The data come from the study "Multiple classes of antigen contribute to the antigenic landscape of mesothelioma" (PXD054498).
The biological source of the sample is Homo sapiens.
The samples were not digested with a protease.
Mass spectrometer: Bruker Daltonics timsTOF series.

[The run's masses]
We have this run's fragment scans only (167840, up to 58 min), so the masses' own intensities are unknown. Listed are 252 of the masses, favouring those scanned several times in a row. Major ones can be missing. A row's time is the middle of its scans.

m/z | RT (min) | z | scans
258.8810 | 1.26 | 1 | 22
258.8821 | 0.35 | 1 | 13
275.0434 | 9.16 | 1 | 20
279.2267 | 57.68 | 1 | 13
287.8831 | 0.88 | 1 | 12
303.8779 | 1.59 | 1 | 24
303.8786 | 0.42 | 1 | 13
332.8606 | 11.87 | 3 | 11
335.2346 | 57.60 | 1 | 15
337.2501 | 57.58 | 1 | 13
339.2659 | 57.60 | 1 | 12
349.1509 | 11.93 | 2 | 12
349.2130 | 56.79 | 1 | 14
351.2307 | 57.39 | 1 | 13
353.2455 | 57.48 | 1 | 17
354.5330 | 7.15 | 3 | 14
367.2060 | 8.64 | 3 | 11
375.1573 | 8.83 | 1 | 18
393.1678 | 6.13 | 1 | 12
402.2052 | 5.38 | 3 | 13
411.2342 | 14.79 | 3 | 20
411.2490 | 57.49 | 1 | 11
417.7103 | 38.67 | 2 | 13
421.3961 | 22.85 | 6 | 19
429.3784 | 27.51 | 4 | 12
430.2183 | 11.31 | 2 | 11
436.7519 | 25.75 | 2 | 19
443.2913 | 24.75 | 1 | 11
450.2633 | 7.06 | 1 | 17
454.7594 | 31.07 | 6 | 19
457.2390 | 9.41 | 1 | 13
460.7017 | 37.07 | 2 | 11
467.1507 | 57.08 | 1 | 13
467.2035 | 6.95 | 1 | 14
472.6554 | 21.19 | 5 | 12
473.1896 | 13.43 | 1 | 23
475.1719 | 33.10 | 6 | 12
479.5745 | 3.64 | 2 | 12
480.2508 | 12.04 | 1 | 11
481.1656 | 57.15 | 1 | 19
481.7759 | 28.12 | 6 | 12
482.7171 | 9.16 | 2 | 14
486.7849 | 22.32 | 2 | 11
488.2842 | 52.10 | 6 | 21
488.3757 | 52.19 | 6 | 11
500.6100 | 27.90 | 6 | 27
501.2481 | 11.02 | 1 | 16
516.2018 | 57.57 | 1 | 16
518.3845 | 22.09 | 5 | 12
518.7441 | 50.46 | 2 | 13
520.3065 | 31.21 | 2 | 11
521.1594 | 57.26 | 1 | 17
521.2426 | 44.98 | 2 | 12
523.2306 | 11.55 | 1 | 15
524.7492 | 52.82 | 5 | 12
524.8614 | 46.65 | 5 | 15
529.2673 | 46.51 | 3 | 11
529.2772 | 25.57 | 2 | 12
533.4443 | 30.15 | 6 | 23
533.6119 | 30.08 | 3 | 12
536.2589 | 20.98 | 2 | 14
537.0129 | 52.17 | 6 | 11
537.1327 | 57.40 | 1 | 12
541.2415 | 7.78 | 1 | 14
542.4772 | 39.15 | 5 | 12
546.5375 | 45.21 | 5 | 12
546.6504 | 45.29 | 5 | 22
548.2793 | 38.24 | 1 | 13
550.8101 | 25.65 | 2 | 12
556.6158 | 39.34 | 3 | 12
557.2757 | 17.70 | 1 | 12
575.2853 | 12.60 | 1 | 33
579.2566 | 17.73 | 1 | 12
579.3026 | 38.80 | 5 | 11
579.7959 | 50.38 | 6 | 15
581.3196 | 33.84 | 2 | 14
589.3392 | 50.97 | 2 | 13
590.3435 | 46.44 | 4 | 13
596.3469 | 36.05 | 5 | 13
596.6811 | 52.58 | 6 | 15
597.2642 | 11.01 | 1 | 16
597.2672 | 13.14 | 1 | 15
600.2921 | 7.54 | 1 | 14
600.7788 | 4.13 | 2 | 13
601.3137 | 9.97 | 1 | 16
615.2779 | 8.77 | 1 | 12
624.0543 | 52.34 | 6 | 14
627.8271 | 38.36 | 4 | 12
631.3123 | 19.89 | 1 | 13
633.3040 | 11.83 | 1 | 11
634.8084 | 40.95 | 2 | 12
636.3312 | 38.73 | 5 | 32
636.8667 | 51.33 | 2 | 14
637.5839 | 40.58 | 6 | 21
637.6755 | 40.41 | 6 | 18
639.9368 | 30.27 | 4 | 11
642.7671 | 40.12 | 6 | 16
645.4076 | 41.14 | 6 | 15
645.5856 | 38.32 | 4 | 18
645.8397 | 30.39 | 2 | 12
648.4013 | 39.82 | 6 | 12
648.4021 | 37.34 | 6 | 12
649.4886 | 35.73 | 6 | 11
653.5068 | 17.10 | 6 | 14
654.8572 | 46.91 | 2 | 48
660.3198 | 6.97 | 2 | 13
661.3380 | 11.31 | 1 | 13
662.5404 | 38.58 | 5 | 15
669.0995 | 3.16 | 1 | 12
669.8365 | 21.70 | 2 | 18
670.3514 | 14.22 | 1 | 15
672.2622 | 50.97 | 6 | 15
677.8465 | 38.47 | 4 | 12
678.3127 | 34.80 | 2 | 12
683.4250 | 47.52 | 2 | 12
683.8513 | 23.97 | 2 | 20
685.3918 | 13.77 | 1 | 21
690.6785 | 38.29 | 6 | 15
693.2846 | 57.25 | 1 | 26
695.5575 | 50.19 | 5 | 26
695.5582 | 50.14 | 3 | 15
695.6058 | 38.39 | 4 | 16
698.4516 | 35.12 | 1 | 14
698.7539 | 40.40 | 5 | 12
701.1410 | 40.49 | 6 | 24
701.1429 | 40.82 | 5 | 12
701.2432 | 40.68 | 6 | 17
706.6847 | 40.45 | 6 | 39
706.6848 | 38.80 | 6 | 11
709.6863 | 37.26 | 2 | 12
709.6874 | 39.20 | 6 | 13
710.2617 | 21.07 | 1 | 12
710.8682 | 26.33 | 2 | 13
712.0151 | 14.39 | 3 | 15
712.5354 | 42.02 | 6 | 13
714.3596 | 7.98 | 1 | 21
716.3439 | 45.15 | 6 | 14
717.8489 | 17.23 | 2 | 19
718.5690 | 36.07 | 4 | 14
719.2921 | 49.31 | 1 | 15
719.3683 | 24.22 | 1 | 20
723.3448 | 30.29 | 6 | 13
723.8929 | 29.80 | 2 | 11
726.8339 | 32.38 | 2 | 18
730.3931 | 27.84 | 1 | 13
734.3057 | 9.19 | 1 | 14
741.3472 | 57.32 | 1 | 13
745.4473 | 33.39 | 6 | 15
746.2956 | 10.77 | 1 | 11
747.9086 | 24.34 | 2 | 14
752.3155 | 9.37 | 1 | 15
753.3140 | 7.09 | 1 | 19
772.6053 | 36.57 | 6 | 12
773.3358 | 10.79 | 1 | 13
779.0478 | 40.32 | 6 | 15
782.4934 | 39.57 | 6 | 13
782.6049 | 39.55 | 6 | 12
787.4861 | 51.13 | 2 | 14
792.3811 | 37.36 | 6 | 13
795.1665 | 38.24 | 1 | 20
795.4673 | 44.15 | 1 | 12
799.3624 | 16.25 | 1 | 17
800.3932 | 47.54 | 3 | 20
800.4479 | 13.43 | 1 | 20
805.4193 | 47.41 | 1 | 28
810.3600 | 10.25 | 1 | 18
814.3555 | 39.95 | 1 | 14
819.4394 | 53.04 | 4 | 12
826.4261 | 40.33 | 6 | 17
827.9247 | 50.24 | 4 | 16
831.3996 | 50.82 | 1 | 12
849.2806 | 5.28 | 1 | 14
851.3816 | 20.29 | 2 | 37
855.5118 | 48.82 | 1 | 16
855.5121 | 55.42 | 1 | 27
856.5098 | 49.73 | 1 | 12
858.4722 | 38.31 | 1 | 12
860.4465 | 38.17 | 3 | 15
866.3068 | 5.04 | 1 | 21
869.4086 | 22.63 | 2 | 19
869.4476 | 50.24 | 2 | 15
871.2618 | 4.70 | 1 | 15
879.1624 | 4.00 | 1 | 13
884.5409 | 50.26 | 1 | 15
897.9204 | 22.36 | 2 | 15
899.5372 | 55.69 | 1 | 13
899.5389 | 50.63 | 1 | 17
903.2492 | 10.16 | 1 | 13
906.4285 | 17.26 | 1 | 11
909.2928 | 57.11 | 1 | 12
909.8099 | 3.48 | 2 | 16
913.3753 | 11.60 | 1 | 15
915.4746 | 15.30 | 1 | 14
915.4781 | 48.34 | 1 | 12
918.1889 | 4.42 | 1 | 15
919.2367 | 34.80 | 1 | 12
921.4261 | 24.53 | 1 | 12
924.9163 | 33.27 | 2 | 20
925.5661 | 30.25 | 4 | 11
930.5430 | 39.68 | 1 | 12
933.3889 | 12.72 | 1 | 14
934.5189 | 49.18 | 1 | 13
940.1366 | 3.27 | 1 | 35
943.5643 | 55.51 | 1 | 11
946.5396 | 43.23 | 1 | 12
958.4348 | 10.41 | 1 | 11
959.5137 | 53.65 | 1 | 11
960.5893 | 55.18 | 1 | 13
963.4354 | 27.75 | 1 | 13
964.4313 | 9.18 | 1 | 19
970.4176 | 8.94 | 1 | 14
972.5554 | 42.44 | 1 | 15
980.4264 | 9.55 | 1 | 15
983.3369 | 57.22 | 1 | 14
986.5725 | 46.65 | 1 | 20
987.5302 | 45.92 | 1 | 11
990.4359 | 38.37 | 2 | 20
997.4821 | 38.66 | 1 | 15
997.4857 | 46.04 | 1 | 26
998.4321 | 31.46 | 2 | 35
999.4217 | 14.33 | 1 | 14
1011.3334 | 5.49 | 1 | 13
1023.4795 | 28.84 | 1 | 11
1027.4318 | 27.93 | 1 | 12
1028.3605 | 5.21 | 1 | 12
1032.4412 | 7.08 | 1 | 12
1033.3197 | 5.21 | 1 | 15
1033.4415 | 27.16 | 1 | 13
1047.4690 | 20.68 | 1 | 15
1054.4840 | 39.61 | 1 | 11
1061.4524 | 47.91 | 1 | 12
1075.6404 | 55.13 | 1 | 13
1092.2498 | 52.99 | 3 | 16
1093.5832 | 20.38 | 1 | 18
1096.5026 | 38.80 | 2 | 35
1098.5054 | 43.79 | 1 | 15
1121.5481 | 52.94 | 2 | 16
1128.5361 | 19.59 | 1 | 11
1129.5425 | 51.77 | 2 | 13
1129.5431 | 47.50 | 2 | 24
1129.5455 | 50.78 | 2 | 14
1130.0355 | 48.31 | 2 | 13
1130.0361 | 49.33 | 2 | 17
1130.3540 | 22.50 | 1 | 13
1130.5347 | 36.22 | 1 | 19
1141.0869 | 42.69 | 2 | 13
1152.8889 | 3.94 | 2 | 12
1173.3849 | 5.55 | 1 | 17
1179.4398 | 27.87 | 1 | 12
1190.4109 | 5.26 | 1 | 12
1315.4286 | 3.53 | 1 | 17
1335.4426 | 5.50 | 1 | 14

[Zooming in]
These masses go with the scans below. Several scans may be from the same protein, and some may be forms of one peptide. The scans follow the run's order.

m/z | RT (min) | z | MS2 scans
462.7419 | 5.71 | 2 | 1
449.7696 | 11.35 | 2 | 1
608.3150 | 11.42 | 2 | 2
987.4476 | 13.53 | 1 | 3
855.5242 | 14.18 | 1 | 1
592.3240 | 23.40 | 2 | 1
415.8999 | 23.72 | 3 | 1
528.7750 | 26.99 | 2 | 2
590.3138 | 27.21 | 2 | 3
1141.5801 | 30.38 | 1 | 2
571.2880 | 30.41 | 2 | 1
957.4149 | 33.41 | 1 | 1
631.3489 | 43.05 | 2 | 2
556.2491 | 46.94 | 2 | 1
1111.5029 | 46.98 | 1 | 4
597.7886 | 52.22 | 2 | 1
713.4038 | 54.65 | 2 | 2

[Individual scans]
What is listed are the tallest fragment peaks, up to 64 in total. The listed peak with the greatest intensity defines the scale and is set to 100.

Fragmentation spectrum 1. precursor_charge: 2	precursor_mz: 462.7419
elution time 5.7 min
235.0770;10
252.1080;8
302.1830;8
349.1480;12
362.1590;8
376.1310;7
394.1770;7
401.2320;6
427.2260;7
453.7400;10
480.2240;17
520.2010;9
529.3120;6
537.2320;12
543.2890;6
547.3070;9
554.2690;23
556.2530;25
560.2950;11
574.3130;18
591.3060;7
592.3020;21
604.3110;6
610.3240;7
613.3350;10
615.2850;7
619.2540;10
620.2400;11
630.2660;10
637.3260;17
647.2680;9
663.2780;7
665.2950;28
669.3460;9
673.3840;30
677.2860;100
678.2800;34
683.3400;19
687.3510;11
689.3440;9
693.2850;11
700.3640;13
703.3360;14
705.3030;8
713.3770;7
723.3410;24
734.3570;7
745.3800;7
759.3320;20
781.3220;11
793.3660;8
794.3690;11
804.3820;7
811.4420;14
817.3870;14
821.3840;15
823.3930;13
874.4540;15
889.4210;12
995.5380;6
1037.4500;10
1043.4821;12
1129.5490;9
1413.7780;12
Peak labels:
673.3840 y6
665.2950 b6
574.3130 y5
480.2240 b4
537.2320 b5
235.0770 b2-NH3
453.7400 parent-H2O²⁺
520.2010 b5-NH3
252.1080 b2
First choice: NHVEGQKL (confidence 99%)
Protein: Cytoplasmic dynein 1 heavy chain 1 (DYNC1H1, Q14204)

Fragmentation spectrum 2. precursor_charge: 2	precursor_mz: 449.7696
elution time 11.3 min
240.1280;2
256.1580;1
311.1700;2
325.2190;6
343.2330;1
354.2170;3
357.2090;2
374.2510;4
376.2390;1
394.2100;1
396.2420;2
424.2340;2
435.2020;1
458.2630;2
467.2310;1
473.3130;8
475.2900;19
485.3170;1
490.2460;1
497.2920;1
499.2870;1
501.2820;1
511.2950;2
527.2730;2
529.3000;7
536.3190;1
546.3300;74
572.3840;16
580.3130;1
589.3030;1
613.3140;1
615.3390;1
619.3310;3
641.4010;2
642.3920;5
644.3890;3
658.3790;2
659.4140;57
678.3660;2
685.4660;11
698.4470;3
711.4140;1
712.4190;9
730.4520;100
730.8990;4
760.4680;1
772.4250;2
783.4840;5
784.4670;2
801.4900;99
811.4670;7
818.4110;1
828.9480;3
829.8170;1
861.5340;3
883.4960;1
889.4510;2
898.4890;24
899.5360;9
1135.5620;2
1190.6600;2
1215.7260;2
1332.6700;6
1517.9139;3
Peak labels:
730.4520 y7
801.4900 y8
546.3300 y5
659.4140 y6
475.2900 y4
529.3000 y5-NH3
783.4840 y8-H2O
642.3920 y6-NH3
374.2510 y3
240.1280 b3
784.4670 y8-NH3
458.2630 y4-NH3
357.2090 y7-NH3²⁺
641.4010 y6-H2O
First choice: PAAIATAKR (confidence 90%)
Protein: UBX domain-containing protein 4 (UBXN4, Q92575)

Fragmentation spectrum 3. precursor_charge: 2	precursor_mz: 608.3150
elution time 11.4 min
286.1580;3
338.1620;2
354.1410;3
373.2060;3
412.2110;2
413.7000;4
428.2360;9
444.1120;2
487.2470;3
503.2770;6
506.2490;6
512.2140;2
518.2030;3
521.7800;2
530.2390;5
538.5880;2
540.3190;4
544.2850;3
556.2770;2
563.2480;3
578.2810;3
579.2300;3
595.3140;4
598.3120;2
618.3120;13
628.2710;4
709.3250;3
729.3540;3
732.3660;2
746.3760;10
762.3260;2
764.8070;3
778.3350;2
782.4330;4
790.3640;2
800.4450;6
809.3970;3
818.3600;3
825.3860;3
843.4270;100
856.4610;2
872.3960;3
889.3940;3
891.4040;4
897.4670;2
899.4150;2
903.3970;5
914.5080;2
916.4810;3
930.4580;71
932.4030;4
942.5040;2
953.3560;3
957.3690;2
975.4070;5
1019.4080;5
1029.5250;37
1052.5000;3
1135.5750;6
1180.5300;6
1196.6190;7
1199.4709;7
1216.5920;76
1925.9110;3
Peak labels:
843.4270 y7
930.4580 y8
1029.5250 y9
618.3120 y5
746.3760 y6
413.7000 y7-NH3²⁺
373.2060 b4
729.3540 y6-NH3
598.3120 b6
412.2110 VSPQ internal
First choice: SVVSPQDTVQR (confidence 99%)
Protein: Phosphomannomutase 1 (PMM1, Q92871)

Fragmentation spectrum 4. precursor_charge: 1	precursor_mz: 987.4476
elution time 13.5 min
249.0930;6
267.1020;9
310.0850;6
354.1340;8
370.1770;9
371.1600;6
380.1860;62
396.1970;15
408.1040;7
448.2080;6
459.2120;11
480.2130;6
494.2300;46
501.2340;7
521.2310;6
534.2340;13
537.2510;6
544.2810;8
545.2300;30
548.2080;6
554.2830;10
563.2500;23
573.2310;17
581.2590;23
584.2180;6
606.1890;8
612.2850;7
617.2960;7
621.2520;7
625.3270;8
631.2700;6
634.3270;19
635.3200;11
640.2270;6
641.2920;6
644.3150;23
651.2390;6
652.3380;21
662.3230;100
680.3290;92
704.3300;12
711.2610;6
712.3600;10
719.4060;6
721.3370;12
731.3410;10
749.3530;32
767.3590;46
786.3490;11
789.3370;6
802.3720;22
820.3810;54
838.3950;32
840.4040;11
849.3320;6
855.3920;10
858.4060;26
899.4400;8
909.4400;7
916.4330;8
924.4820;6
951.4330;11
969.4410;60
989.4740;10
Peak labels:
662.3230 b6-H2O
680.3290 b6
380.1860 b3
969.4410 parent-H2O
820.3810 b8-H2O
767.3590 b7
494.2300 b4
749.3530 b7-H2O
838.3950 b8
858.4060 y8
581.2590 b5
563.2500 b5-H2O
652.3380 a6
721.3370 y7
704.3300 y7-NH3
840.4040 y8-H2O
267.1020 b2
First choice: EHINSVSAM (confidence 99%)
Protein: Cytoplasmic dynein 1 heavy chain 1 (DYNC1H1, Q14204)

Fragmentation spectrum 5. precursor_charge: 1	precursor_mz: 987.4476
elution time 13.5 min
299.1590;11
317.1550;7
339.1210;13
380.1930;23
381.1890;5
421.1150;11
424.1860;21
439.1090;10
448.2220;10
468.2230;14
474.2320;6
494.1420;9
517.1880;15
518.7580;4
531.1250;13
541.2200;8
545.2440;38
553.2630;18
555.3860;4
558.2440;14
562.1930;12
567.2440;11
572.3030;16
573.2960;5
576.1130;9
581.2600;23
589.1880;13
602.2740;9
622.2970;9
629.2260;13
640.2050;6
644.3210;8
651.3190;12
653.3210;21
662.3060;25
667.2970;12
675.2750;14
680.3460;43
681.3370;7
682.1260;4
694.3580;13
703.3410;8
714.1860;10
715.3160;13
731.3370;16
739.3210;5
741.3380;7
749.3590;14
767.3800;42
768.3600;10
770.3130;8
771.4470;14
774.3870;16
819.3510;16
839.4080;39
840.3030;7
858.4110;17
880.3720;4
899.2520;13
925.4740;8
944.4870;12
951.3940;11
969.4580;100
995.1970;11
Same precursor as scan 4 and at about the same time. The peaks in common include that scan's b3, b5 and y8.
Peak labels:
969.4580 parent-H2O
680.3460 b6
767.3800 b7
662.3060 b6-H2O
581.2600 b5
380.1930 b3
858.4110 y8
749.3590 b7-H2O
703.3410 y7-H2O
First choice: EHINSVSAM (confidence 99%)
Protein: Cytoplasmic dynein 1 heavy chain 1 (DYNC1H1, Q14204)

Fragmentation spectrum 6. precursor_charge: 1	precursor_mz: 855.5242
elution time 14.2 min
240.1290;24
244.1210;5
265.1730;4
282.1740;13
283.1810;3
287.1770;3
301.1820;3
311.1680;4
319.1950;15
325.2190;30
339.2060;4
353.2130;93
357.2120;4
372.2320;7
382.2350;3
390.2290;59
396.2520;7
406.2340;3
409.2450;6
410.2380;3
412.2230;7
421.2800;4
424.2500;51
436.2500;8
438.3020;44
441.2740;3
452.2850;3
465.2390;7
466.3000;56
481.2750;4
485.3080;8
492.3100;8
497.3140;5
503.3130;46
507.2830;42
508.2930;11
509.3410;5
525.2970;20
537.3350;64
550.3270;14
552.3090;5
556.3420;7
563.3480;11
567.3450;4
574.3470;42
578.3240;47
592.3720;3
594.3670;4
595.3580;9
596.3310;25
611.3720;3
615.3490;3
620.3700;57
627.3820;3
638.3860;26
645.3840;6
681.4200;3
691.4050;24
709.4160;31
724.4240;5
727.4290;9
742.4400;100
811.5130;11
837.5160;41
Peak labels:
742.4400 y8
353.2130 b4
537.3350 b6
390.2290 y4
620.3700 b7-H2O
466.3000 b5
424.2500 PAAIA internal
503.3130 y5
438.3020 a5
574.3470 y6
837.5160 parent-H2O
709.4160 b8
325.2190 a4
638.3860 b7
240.1290 PAA internal
691.4050 b8-H2O
525.2970 PAAIAT internal
319.1950 y3
282.1740 b3
485.3080 y5-H2O
556.3420 y6-H2O
645.3840 y7
509.3410 a6
724.4240 y8-H2O
357.2120 AIAT internal
627.3820 y7-H2O
681.4200 a8
301.1820 y3-H2O
283.1810 b3 iso1
First choice: IPAAIATAK (confidence 99%)
Protein: UBX domain-containing protein 4 (UBXN4, Q92575)

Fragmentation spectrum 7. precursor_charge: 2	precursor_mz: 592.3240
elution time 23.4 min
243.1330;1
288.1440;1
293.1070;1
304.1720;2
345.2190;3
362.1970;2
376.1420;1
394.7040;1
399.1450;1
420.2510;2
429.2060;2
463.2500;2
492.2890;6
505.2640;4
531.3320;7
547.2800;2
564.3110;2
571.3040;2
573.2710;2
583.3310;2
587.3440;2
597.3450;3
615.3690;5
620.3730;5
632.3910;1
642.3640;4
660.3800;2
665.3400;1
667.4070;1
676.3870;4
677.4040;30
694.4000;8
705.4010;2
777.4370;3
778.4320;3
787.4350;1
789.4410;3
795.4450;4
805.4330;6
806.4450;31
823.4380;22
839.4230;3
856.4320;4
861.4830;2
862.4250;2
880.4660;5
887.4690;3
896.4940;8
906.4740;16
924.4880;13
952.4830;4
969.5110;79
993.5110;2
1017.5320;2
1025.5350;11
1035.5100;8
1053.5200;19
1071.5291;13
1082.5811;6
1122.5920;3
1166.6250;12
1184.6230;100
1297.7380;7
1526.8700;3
Peak labels:
969.5110 y8
806.4450 y7
677.4040 y6
1035.5100 b9-NH3
1082.5811 y9
492.2890 y4
620.3730 y5
952.4830 y8-NH3
839.4230 b7
345.2190 y3
660.3800 y6-NH3
First choice: TIYEGKFGRL (confidence 99%)
Protein: Cytoplasmic dynein 1 heavy chain 1 (DYNC1H1, Q14204)
Further peaks fit a co-eluting peptide: FRVKYETEL [z=2] - b2 304.1720, b4 531.3320, b5 694.4000, b6 823.4380, b7 924.4880, b8 1053.5200

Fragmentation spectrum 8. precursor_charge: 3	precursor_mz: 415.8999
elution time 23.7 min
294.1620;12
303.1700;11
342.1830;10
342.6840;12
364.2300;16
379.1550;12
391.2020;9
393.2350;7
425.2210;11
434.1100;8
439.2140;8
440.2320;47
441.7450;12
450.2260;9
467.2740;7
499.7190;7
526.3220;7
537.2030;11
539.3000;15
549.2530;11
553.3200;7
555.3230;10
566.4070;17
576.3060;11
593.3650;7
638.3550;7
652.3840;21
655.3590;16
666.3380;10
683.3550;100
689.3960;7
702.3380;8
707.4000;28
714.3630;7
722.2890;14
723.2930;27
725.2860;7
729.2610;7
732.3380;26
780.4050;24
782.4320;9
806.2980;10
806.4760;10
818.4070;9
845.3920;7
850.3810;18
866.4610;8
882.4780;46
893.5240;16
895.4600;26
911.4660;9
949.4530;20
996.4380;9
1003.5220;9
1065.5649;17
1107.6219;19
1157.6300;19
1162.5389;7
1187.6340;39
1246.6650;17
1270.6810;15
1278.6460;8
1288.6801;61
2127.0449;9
Peak labels:
440.2320 y3
882.4780 y7
707.4000 b6
652.3840 y5
364.2300 b3
539.3000 y4
441.7450 y7²⁺
303.1700 y2
576.3060 b5-H2O
806.4760 b7
689.3960 b6-H2O
First choice: HLITELVHQR (confidence 90%)
Protein: Cytoplasmic dynein 1 heavy chain 1 (DYNC1H1, Q14204)

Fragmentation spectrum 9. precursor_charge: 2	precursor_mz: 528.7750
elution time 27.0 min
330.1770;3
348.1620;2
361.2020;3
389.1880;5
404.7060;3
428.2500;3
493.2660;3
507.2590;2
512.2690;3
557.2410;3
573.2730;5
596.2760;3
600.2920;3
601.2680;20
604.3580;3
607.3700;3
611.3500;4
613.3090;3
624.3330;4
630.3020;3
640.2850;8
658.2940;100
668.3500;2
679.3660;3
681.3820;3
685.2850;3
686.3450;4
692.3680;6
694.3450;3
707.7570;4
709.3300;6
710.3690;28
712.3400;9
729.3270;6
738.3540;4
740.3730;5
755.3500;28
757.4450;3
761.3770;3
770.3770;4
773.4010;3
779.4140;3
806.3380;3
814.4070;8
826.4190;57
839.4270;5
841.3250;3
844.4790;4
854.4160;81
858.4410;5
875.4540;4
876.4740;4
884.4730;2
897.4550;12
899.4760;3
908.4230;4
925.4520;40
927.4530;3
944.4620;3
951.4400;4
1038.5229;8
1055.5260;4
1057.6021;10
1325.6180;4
Peak labels:
658.2940 b6
854.4160 b8
826.4190 a8
925.4520 b9
755.3500 b7
601.2680 b5
897.4550 a9
640.2850 b6-H2O
573.2730 a5
389.1880 b3
908.4230 b9-NH3
630.3020 a6
361.2020 a3
668.3500 y7
First choice: TRMPDGPVAL (confidence 99%)
Protein: Cytoplasmic dynein 1 heavy chain 1 (DYNC1H1, Q14204)

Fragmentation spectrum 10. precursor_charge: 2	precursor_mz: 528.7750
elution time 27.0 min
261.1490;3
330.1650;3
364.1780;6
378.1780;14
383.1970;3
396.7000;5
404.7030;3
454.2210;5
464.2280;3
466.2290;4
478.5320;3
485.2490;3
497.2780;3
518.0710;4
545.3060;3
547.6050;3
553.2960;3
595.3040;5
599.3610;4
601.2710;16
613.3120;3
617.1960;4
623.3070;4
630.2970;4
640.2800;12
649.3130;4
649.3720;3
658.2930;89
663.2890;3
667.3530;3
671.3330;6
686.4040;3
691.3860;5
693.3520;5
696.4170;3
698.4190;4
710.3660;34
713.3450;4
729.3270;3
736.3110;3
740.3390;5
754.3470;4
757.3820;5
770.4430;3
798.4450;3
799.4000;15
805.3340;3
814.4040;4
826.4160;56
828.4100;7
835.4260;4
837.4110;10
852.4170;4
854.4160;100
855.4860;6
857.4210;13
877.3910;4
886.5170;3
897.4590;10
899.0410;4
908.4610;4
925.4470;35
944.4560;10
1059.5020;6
The same precursor as scan 9 and at about the same time. The peaks in common include that scan's b5, b6, b8 and b9.
Peak labels:
854.4160 b8
658.2930 b6
826.4160 a8
925.4470 b9
601.2710 b5
799.4000 y8
378.1780 b7²⁺
640.2800 b6-H2O
897.4590 a9
454.2210 b9-H2O²⁺
466.2290 PDGPV internal
630.2970 a6
553.2960 y6-H2O
First choice: TRMPDGPVAL (confidence 99%)
Protein: Cytoplasmic dynein 1 heavy chain 1 (DYNC1H1, Q14204)

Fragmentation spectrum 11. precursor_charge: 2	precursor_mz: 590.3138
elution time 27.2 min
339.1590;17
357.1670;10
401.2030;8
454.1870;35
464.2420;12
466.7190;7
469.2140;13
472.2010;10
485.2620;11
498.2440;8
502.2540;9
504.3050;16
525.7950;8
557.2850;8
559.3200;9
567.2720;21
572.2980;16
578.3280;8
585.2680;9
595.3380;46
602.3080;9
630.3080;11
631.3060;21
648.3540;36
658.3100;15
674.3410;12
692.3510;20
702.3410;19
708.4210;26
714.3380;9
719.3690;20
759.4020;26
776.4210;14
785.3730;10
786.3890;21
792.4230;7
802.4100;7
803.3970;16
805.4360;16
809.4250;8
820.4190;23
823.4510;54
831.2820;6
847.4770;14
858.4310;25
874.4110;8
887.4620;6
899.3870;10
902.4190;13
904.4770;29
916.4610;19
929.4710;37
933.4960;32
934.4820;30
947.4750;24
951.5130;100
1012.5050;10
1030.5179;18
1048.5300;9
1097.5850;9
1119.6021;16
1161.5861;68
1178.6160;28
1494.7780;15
Peak labels:
951.5130 y8
823.4510 y7
595.3380 y5
929.4710 b8-H2O
454.1870 b4-H2O
933.4960 y8-H2O
934.4820 y8-NH3
708.4210 y6
858.4310 b7-H2O
947.4750 b8
567.2720 b5-H2O
1030.5179 b9-H2O
339.1590 b3-H2O
805.4360 y7-H2O
464.2420 KYAT internal
485.2620 QDLK internal
357.1670 b3
472.2010 b4
1048.5300 b9
585.2680 b5
578.3280 y5-NH3
525.7950 y9²⁺
557.2850 a5
First choice: EVQDLKYATL (confidence 99%)
Protein: Cytoplasmic dynein 1 heavy chain 1 (DYNC1H1, Q14204)

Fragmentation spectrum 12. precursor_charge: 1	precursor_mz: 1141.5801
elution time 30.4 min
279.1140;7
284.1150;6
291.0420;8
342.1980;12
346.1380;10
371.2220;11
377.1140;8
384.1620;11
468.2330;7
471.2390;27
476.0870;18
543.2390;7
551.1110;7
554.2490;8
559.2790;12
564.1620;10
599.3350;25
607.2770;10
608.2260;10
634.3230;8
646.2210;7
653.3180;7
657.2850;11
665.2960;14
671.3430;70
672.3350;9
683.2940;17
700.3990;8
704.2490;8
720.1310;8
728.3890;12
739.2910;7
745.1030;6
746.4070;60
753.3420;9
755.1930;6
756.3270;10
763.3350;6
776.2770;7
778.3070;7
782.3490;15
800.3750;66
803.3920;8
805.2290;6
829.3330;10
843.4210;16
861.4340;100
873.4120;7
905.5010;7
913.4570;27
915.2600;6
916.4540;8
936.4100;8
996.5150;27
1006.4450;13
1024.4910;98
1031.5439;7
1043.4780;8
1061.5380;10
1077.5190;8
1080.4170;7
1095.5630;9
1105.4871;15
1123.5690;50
Peak labels:
861.4340 b7
1024.4910 b8
671.3430 y5
800.3750 y6
746.4070 b6
1123.5690 parent-H2O
471.2390 b4
913.4570 y7
599.3350 b5
843.4210 b7-H2O
728.3890 b6-H2O
342.1980 b3
371.2220 IEK internal
672.3350 y5 iso1
554.2490 KFDY internal
653.3180 y5-H2O
543.2390 y4
First choice: EVIEKFDYV (confidence 99%)
Protein: Phosphomannomutase 1 (PMM1, Q92871)

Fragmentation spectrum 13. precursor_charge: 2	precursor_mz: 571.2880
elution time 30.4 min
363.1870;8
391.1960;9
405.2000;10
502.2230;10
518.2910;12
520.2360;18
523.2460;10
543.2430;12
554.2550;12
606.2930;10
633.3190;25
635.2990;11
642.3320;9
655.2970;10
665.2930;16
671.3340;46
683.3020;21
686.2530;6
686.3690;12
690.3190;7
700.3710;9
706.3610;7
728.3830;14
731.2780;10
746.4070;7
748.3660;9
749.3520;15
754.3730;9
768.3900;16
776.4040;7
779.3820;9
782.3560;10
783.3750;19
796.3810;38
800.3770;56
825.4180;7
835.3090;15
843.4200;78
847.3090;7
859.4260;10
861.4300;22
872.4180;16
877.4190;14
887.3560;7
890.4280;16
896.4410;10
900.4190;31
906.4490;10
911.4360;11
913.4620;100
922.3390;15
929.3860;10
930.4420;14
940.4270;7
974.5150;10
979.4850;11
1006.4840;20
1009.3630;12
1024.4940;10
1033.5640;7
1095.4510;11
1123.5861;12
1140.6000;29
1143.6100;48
The same neutral mass as scan 12, at another charge and at about the same time. Shared peaks include scan 12's b6, b7, b8, y4, y5, y6 and y7.
Peak labels:
913.4620 y7
843.4200 b7-H2O
800.3770 y6
671.3340 y5
861.4300 b7
1006.4840 b8-H2O
520.2360 EKFD internal
543.2430 y4
554.2550 KFDY internal
518.2910 IEKF internal
1024.4940 b8
896.4410 y7-NH3
391.1960 KFD internal
746.4070 b6
First choice: EVIEKFDYV (confidence 99%)
Protein: Phosphomannomutase 1 (PMM1, Q92871)

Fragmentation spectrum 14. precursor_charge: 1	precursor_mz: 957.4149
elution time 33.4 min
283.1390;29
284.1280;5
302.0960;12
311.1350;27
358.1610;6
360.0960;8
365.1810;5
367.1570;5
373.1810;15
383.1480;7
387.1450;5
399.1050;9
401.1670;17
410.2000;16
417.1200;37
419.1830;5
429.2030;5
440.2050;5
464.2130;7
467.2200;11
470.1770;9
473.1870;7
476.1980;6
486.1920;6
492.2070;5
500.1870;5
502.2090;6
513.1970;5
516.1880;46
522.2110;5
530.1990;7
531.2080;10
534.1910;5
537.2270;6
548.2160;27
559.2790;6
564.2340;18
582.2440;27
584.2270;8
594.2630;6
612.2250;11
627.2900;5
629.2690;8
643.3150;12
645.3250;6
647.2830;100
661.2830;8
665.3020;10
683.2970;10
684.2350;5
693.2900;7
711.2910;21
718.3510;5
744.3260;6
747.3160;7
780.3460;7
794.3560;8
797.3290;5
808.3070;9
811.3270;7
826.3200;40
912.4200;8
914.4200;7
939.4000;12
Peak labels:
647.2830 y6
826.3200 b7
417.1200 GDED internal
283.1390 a2
548.2160 y5
582.2440 b5
311.1350 b2
711.2910 b6
564.2340 b5-H2O
401.1670 VGDE internal
410.2000 b3
302.0960 GDE internal
939.4000 parent-H2O
467.2200 b4
683.2970 a6
808.3070 b7-H2O
794.3560 y7
629.2690 y6-H2O
360.0960 DED internal
530.1990 y5-H2O
693.2900 b6-H2O
473.1870 y4-H2O
358.1610 y3-H2O
419.1830 FVGD internal
First choice: YFVGDEDL (confidence 99%)
Protein: Cytoplasmic dynein 1 heavy chain 1 (DYNC1H1, Q14204)

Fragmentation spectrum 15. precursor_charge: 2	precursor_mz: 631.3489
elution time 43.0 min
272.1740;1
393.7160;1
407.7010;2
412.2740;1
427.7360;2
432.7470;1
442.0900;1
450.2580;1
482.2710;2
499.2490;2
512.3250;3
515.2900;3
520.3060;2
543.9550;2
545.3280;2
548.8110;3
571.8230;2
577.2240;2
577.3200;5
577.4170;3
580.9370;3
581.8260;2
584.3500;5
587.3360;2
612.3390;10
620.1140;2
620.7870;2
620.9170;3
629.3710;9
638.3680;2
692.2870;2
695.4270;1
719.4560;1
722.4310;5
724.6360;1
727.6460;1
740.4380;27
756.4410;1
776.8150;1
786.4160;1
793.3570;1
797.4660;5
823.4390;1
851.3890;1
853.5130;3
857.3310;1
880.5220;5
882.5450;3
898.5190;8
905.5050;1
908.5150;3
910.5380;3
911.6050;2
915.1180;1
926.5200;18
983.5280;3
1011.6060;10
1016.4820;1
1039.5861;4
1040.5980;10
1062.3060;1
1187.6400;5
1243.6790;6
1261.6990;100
Peak labels:
1261.6990 parent
740.4380 b6
926.5200 b7
612.3390 b5
1011.6060 a8
898.5190 a7
584.3500 a5
722.4310 b6-H2O
1039.5861 b8
548.8110 b9²⁺
908.5150 b7-H2O
512.3250 RNLK internal
520.3060 b8²⁺
499.2490 b4
First choice: EVRNLKWLGF (confidence 99%)
Protein: Cytoplasmic dynein 1 heavy chain 1 (DYNC1H1, Q14204)

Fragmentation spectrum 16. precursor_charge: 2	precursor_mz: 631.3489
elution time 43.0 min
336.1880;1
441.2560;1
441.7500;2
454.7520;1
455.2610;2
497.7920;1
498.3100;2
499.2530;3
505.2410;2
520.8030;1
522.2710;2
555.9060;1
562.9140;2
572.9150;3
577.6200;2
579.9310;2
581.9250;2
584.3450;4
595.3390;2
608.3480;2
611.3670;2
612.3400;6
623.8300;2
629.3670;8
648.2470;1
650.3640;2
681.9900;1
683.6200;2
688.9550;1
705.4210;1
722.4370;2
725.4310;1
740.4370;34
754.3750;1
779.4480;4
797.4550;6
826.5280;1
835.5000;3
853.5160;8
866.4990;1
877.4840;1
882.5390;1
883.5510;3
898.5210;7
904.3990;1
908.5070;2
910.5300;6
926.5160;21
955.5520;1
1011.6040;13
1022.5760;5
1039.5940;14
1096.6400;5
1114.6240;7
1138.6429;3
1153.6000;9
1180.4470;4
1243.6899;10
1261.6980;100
The same precursor as scan 15 and at about the same time. The peaks in common include scan 15's b4, b5, b6, b7 and b8.
Peak labels:
1261.6980 parent
740.4370 b6
926.5160 b7
1039.5940 b8
1011.6040 a8
898.5210 a7
612.3400 b5
1022.5760 b8-NH3
584.3450 a5
499.2530 b4
722.4370 b6-H2O
908.5070 b7-H2O
650.3640 y5
522.2710 y4
336.1880 y3
877.4840 y7
454.7520 b7-H2O²⁺
First choice: EVRNLKWLGF (confidence 99%)
Protein: Cytoplasmic dynein 1 heavy chain 1 (DYNC1H1, Q14204)

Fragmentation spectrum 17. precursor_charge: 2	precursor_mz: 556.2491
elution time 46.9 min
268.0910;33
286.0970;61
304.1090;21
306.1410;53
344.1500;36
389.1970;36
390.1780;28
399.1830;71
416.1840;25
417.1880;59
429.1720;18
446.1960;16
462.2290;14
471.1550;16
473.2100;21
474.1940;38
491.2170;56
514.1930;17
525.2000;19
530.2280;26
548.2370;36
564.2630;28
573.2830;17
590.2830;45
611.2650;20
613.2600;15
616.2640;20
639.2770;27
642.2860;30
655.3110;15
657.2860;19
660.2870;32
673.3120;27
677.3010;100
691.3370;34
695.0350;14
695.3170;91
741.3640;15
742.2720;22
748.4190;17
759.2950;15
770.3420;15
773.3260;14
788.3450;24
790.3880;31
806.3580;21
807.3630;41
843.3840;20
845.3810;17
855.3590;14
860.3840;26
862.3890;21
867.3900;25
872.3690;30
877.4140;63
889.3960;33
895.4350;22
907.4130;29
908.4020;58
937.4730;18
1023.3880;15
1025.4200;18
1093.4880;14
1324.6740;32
Peak labels:
677.3010 y5-H2O
695.3170 y5
399.1830 b4-H2O
877.4140 y7-H2O
286.0970 b3-H2O
417.1880 b4
491.2170 FNQT internal
306.1410 y2
548.2370 y4
344.1500 NQT internal
389.1970 a4
889.3960 b8-H2O
660.2870 b6-H2O
790.3880 y6-H2O
907.4130 b8
564.2630 b5
390.1780 FNQ internal
530.2280 y4-H2O
416.1840 y3-H2O
788.3450 b7-H2O
895.4350 y7
806.3580 b7
304.1090 b3
462.2290 SIFN internal
First choice: DTSIFNQTW (confidence 99%)
Protein: Maspardin (SPG21, Q9NZD8)

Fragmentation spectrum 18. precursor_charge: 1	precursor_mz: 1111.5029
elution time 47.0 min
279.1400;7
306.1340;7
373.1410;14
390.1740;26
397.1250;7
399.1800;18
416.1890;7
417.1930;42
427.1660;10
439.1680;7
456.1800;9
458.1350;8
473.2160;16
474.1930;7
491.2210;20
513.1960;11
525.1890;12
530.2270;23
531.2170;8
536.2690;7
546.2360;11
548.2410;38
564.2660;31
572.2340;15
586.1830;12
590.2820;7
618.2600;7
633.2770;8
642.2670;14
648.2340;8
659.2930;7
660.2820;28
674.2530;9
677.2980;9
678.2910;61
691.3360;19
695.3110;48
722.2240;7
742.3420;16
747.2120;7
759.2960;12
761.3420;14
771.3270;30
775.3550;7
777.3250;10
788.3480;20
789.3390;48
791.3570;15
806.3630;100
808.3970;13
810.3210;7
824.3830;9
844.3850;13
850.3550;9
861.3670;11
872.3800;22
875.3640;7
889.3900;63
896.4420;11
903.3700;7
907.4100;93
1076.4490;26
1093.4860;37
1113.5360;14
The same neutral mass as scan 17, in a different charge state and at about the same time. The peaks in common include that scan's b4, b5, b7, b8, y4 and y5.
Peak labels:
806.3630 b7
907.4100 b8
889.3900 b8-H2O
678.2910 b6
789.3390 b7-NH3
695.3110 y5
417.1930 b4
548.2410 y4
1093.4860 parent-H2O
564.2660 b5
660.2820 b6-H2O
390.1740 FNQ internal
530.2270 y4-H2O
491.2210 FNQT internal
788.3480 b7-H2O
399.1800 b4-H2O
791.3570 y6-NH3
808.3970 y6
677.2980 y5-H2O
531.2170 y4-NH3
416.1890 y3-H2O
536.2690 a5
First choice: DTSIFNQTW (confidence 99%)
Protein: Maspardin (SPG21, Q9NZD8)

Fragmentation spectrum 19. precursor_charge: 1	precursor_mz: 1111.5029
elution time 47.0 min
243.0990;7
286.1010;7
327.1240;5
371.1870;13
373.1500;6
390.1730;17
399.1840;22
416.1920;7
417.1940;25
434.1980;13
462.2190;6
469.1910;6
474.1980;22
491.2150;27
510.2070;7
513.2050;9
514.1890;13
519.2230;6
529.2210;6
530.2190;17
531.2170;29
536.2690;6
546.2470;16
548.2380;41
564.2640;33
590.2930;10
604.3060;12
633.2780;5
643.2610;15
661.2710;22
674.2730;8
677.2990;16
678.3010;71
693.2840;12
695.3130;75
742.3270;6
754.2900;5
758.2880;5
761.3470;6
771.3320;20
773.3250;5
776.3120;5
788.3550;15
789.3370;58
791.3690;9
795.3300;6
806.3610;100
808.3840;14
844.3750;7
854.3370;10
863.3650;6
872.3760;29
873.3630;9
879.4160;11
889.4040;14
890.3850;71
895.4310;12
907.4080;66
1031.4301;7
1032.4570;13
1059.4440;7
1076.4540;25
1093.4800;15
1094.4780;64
The same precursor as scan 18 and at about the same time. Recurring here: that scan's b4, b5, b6, b7, b8, y4, y5 and y6.
Peak labels:
806.3610 b7
695.3130 y5
890.3850 b8-NH3
678.3010 b6
907.4080 b8
1094.4780 parent-NH3
789.3370 b7-NH3
548.2380 y4
564.2640 b5
531.2170 y4-NH3
491.2150 FNQT internal
417.1940 b4
399.1840 b4-H2O
661.2710 b6-NH3
390.1730 FNQ internal
530.2190 y4-H2O
677.2990 y5-H2O
546.2470 b5-H2O
788.3550 b7-H2O
1093.4800 parent-H2O
889.4040 b8-H2O
808.3840 y6
434.1980 y3
895.4310 y7
879.4160 a8
791.3690 y6-NH3
416.1920 y3-H2O
536.2690 a5
First choice: DTSIFNQTW (confidence 99%)
Protein: Maspardin (SPG21, Q9NZD8)

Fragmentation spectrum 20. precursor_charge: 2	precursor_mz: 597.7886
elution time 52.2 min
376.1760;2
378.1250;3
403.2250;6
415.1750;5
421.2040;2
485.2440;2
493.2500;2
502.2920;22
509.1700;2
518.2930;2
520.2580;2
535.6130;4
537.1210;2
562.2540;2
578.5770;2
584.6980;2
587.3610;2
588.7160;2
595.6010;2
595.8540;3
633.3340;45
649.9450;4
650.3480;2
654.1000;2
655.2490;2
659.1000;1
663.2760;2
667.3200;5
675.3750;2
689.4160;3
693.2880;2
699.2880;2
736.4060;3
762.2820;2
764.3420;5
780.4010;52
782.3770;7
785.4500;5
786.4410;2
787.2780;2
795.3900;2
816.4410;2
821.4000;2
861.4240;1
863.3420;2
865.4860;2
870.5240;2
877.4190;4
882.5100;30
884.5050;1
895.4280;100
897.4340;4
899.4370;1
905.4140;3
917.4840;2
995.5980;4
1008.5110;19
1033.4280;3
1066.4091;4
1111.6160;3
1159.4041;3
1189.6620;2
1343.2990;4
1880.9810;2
Peak labels:
895.4280 y7
780.4010 y6
633.3340 y5
502.2920 y4
1008.5110 y8
403.2250 y3
415.1750 b4
877.4190 y7-H2O
562.2540 b5
693.2880 b6
First choice: DAIDFMVDRL (confidence 98%)
Protein: Maspardin (SPG21, Q9NZD8)

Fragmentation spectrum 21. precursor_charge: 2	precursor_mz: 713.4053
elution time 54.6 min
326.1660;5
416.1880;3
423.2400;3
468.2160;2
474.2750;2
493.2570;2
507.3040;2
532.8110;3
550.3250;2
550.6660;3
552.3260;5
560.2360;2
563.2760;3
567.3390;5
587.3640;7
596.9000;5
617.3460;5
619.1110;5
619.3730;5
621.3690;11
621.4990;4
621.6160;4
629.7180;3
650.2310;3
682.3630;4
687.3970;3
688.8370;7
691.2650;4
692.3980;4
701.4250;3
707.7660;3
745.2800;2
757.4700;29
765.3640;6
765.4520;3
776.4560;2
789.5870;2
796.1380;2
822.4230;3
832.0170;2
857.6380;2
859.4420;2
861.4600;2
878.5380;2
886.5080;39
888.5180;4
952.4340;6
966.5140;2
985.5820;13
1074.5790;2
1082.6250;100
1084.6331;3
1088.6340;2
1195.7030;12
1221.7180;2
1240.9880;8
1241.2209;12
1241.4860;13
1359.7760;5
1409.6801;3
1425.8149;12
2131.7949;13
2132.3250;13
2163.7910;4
Peak labels:
1082.6250 y9
886.5080 y7
757.4700 y6
985.5820 y8
1425.8149 parent
1195.7030 y10
587.3640 y4
326.1660 b3-H2O
532.8110 y9-H2O²⁺
1221.7180 b11
474.2750 y3
First choice: ETLPVEGLIRIW (confidence 99%)
Protein: Cytoplasmic dynein 1 heavy chain 1 (DYNC1H1, Q14204)

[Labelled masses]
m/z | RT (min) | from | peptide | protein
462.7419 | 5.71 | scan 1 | NHVEGQKL | DYNC1H1
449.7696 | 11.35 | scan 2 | PAAIATAKR | UBXN4
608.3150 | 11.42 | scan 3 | SVVSPQDTVQR | PMM1
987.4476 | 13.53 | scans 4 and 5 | EHINSVSAM | DYNC1H1
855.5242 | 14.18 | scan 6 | IPAAIATAK | UBXN4
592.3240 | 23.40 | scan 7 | TIYEGKFGRL | DYNC1H1
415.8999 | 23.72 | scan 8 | HLITELVHQR | DYNC1H1
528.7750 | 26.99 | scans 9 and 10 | TRMPDGPVAL | DYNC1H1
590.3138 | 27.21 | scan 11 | EVQDLKYATL | DYNC1H1
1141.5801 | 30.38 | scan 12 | EVIEKFDYV | PMM1
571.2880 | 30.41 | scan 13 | EVIEKFDYV | PMM1
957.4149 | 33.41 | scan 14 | YFVGDEDL | DYNC1H1
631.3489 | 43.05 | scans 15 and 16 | EVRNLKWLGF | DYNC1H1
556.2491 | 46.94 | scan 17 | DTSIFNQTW | SPG21
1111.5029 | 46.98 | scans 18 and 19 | DTSIFNQTW | SPG21
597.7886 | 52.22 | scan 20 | DAIDFMVDRL | SPG21
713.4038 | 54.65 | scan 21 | ETLPVEGLIRIW | DYNC1H1

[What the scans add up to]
- Scans 1, 4, 5, 7, 8, 9, 10, 11, 14, 15, 16 and 21: 9 peptides of Cytoplasmic dynein 1 heavy chain 1 (DYNC1H1, Q14204). These scans cover residues 675-682, 749-758, 1024-1033, 1281-1290, 1499-1507, 1630-1637, 1810-1819, 2344-2353 and 2814-2825 of its 4646 residues.
- Scans 2 and 6: 2 peptides of UBX domain-containing protein 4 (UBXN4, Q92575). These scans cover residues 8-17 of its 508 residues.
- Scans 3, 12 and 13: 2 peptides of Phosphomannomutase 1 (PMM1, Q92871). These scans cover residues 68-76 and 239-249 of its 262 residues.
- Scans 17, 18, 19 and 20: 2 peptides of Maspardin (SPG21, Q9NZD8). These scans cover residues 139-147 and 179-188 of its 308 residues.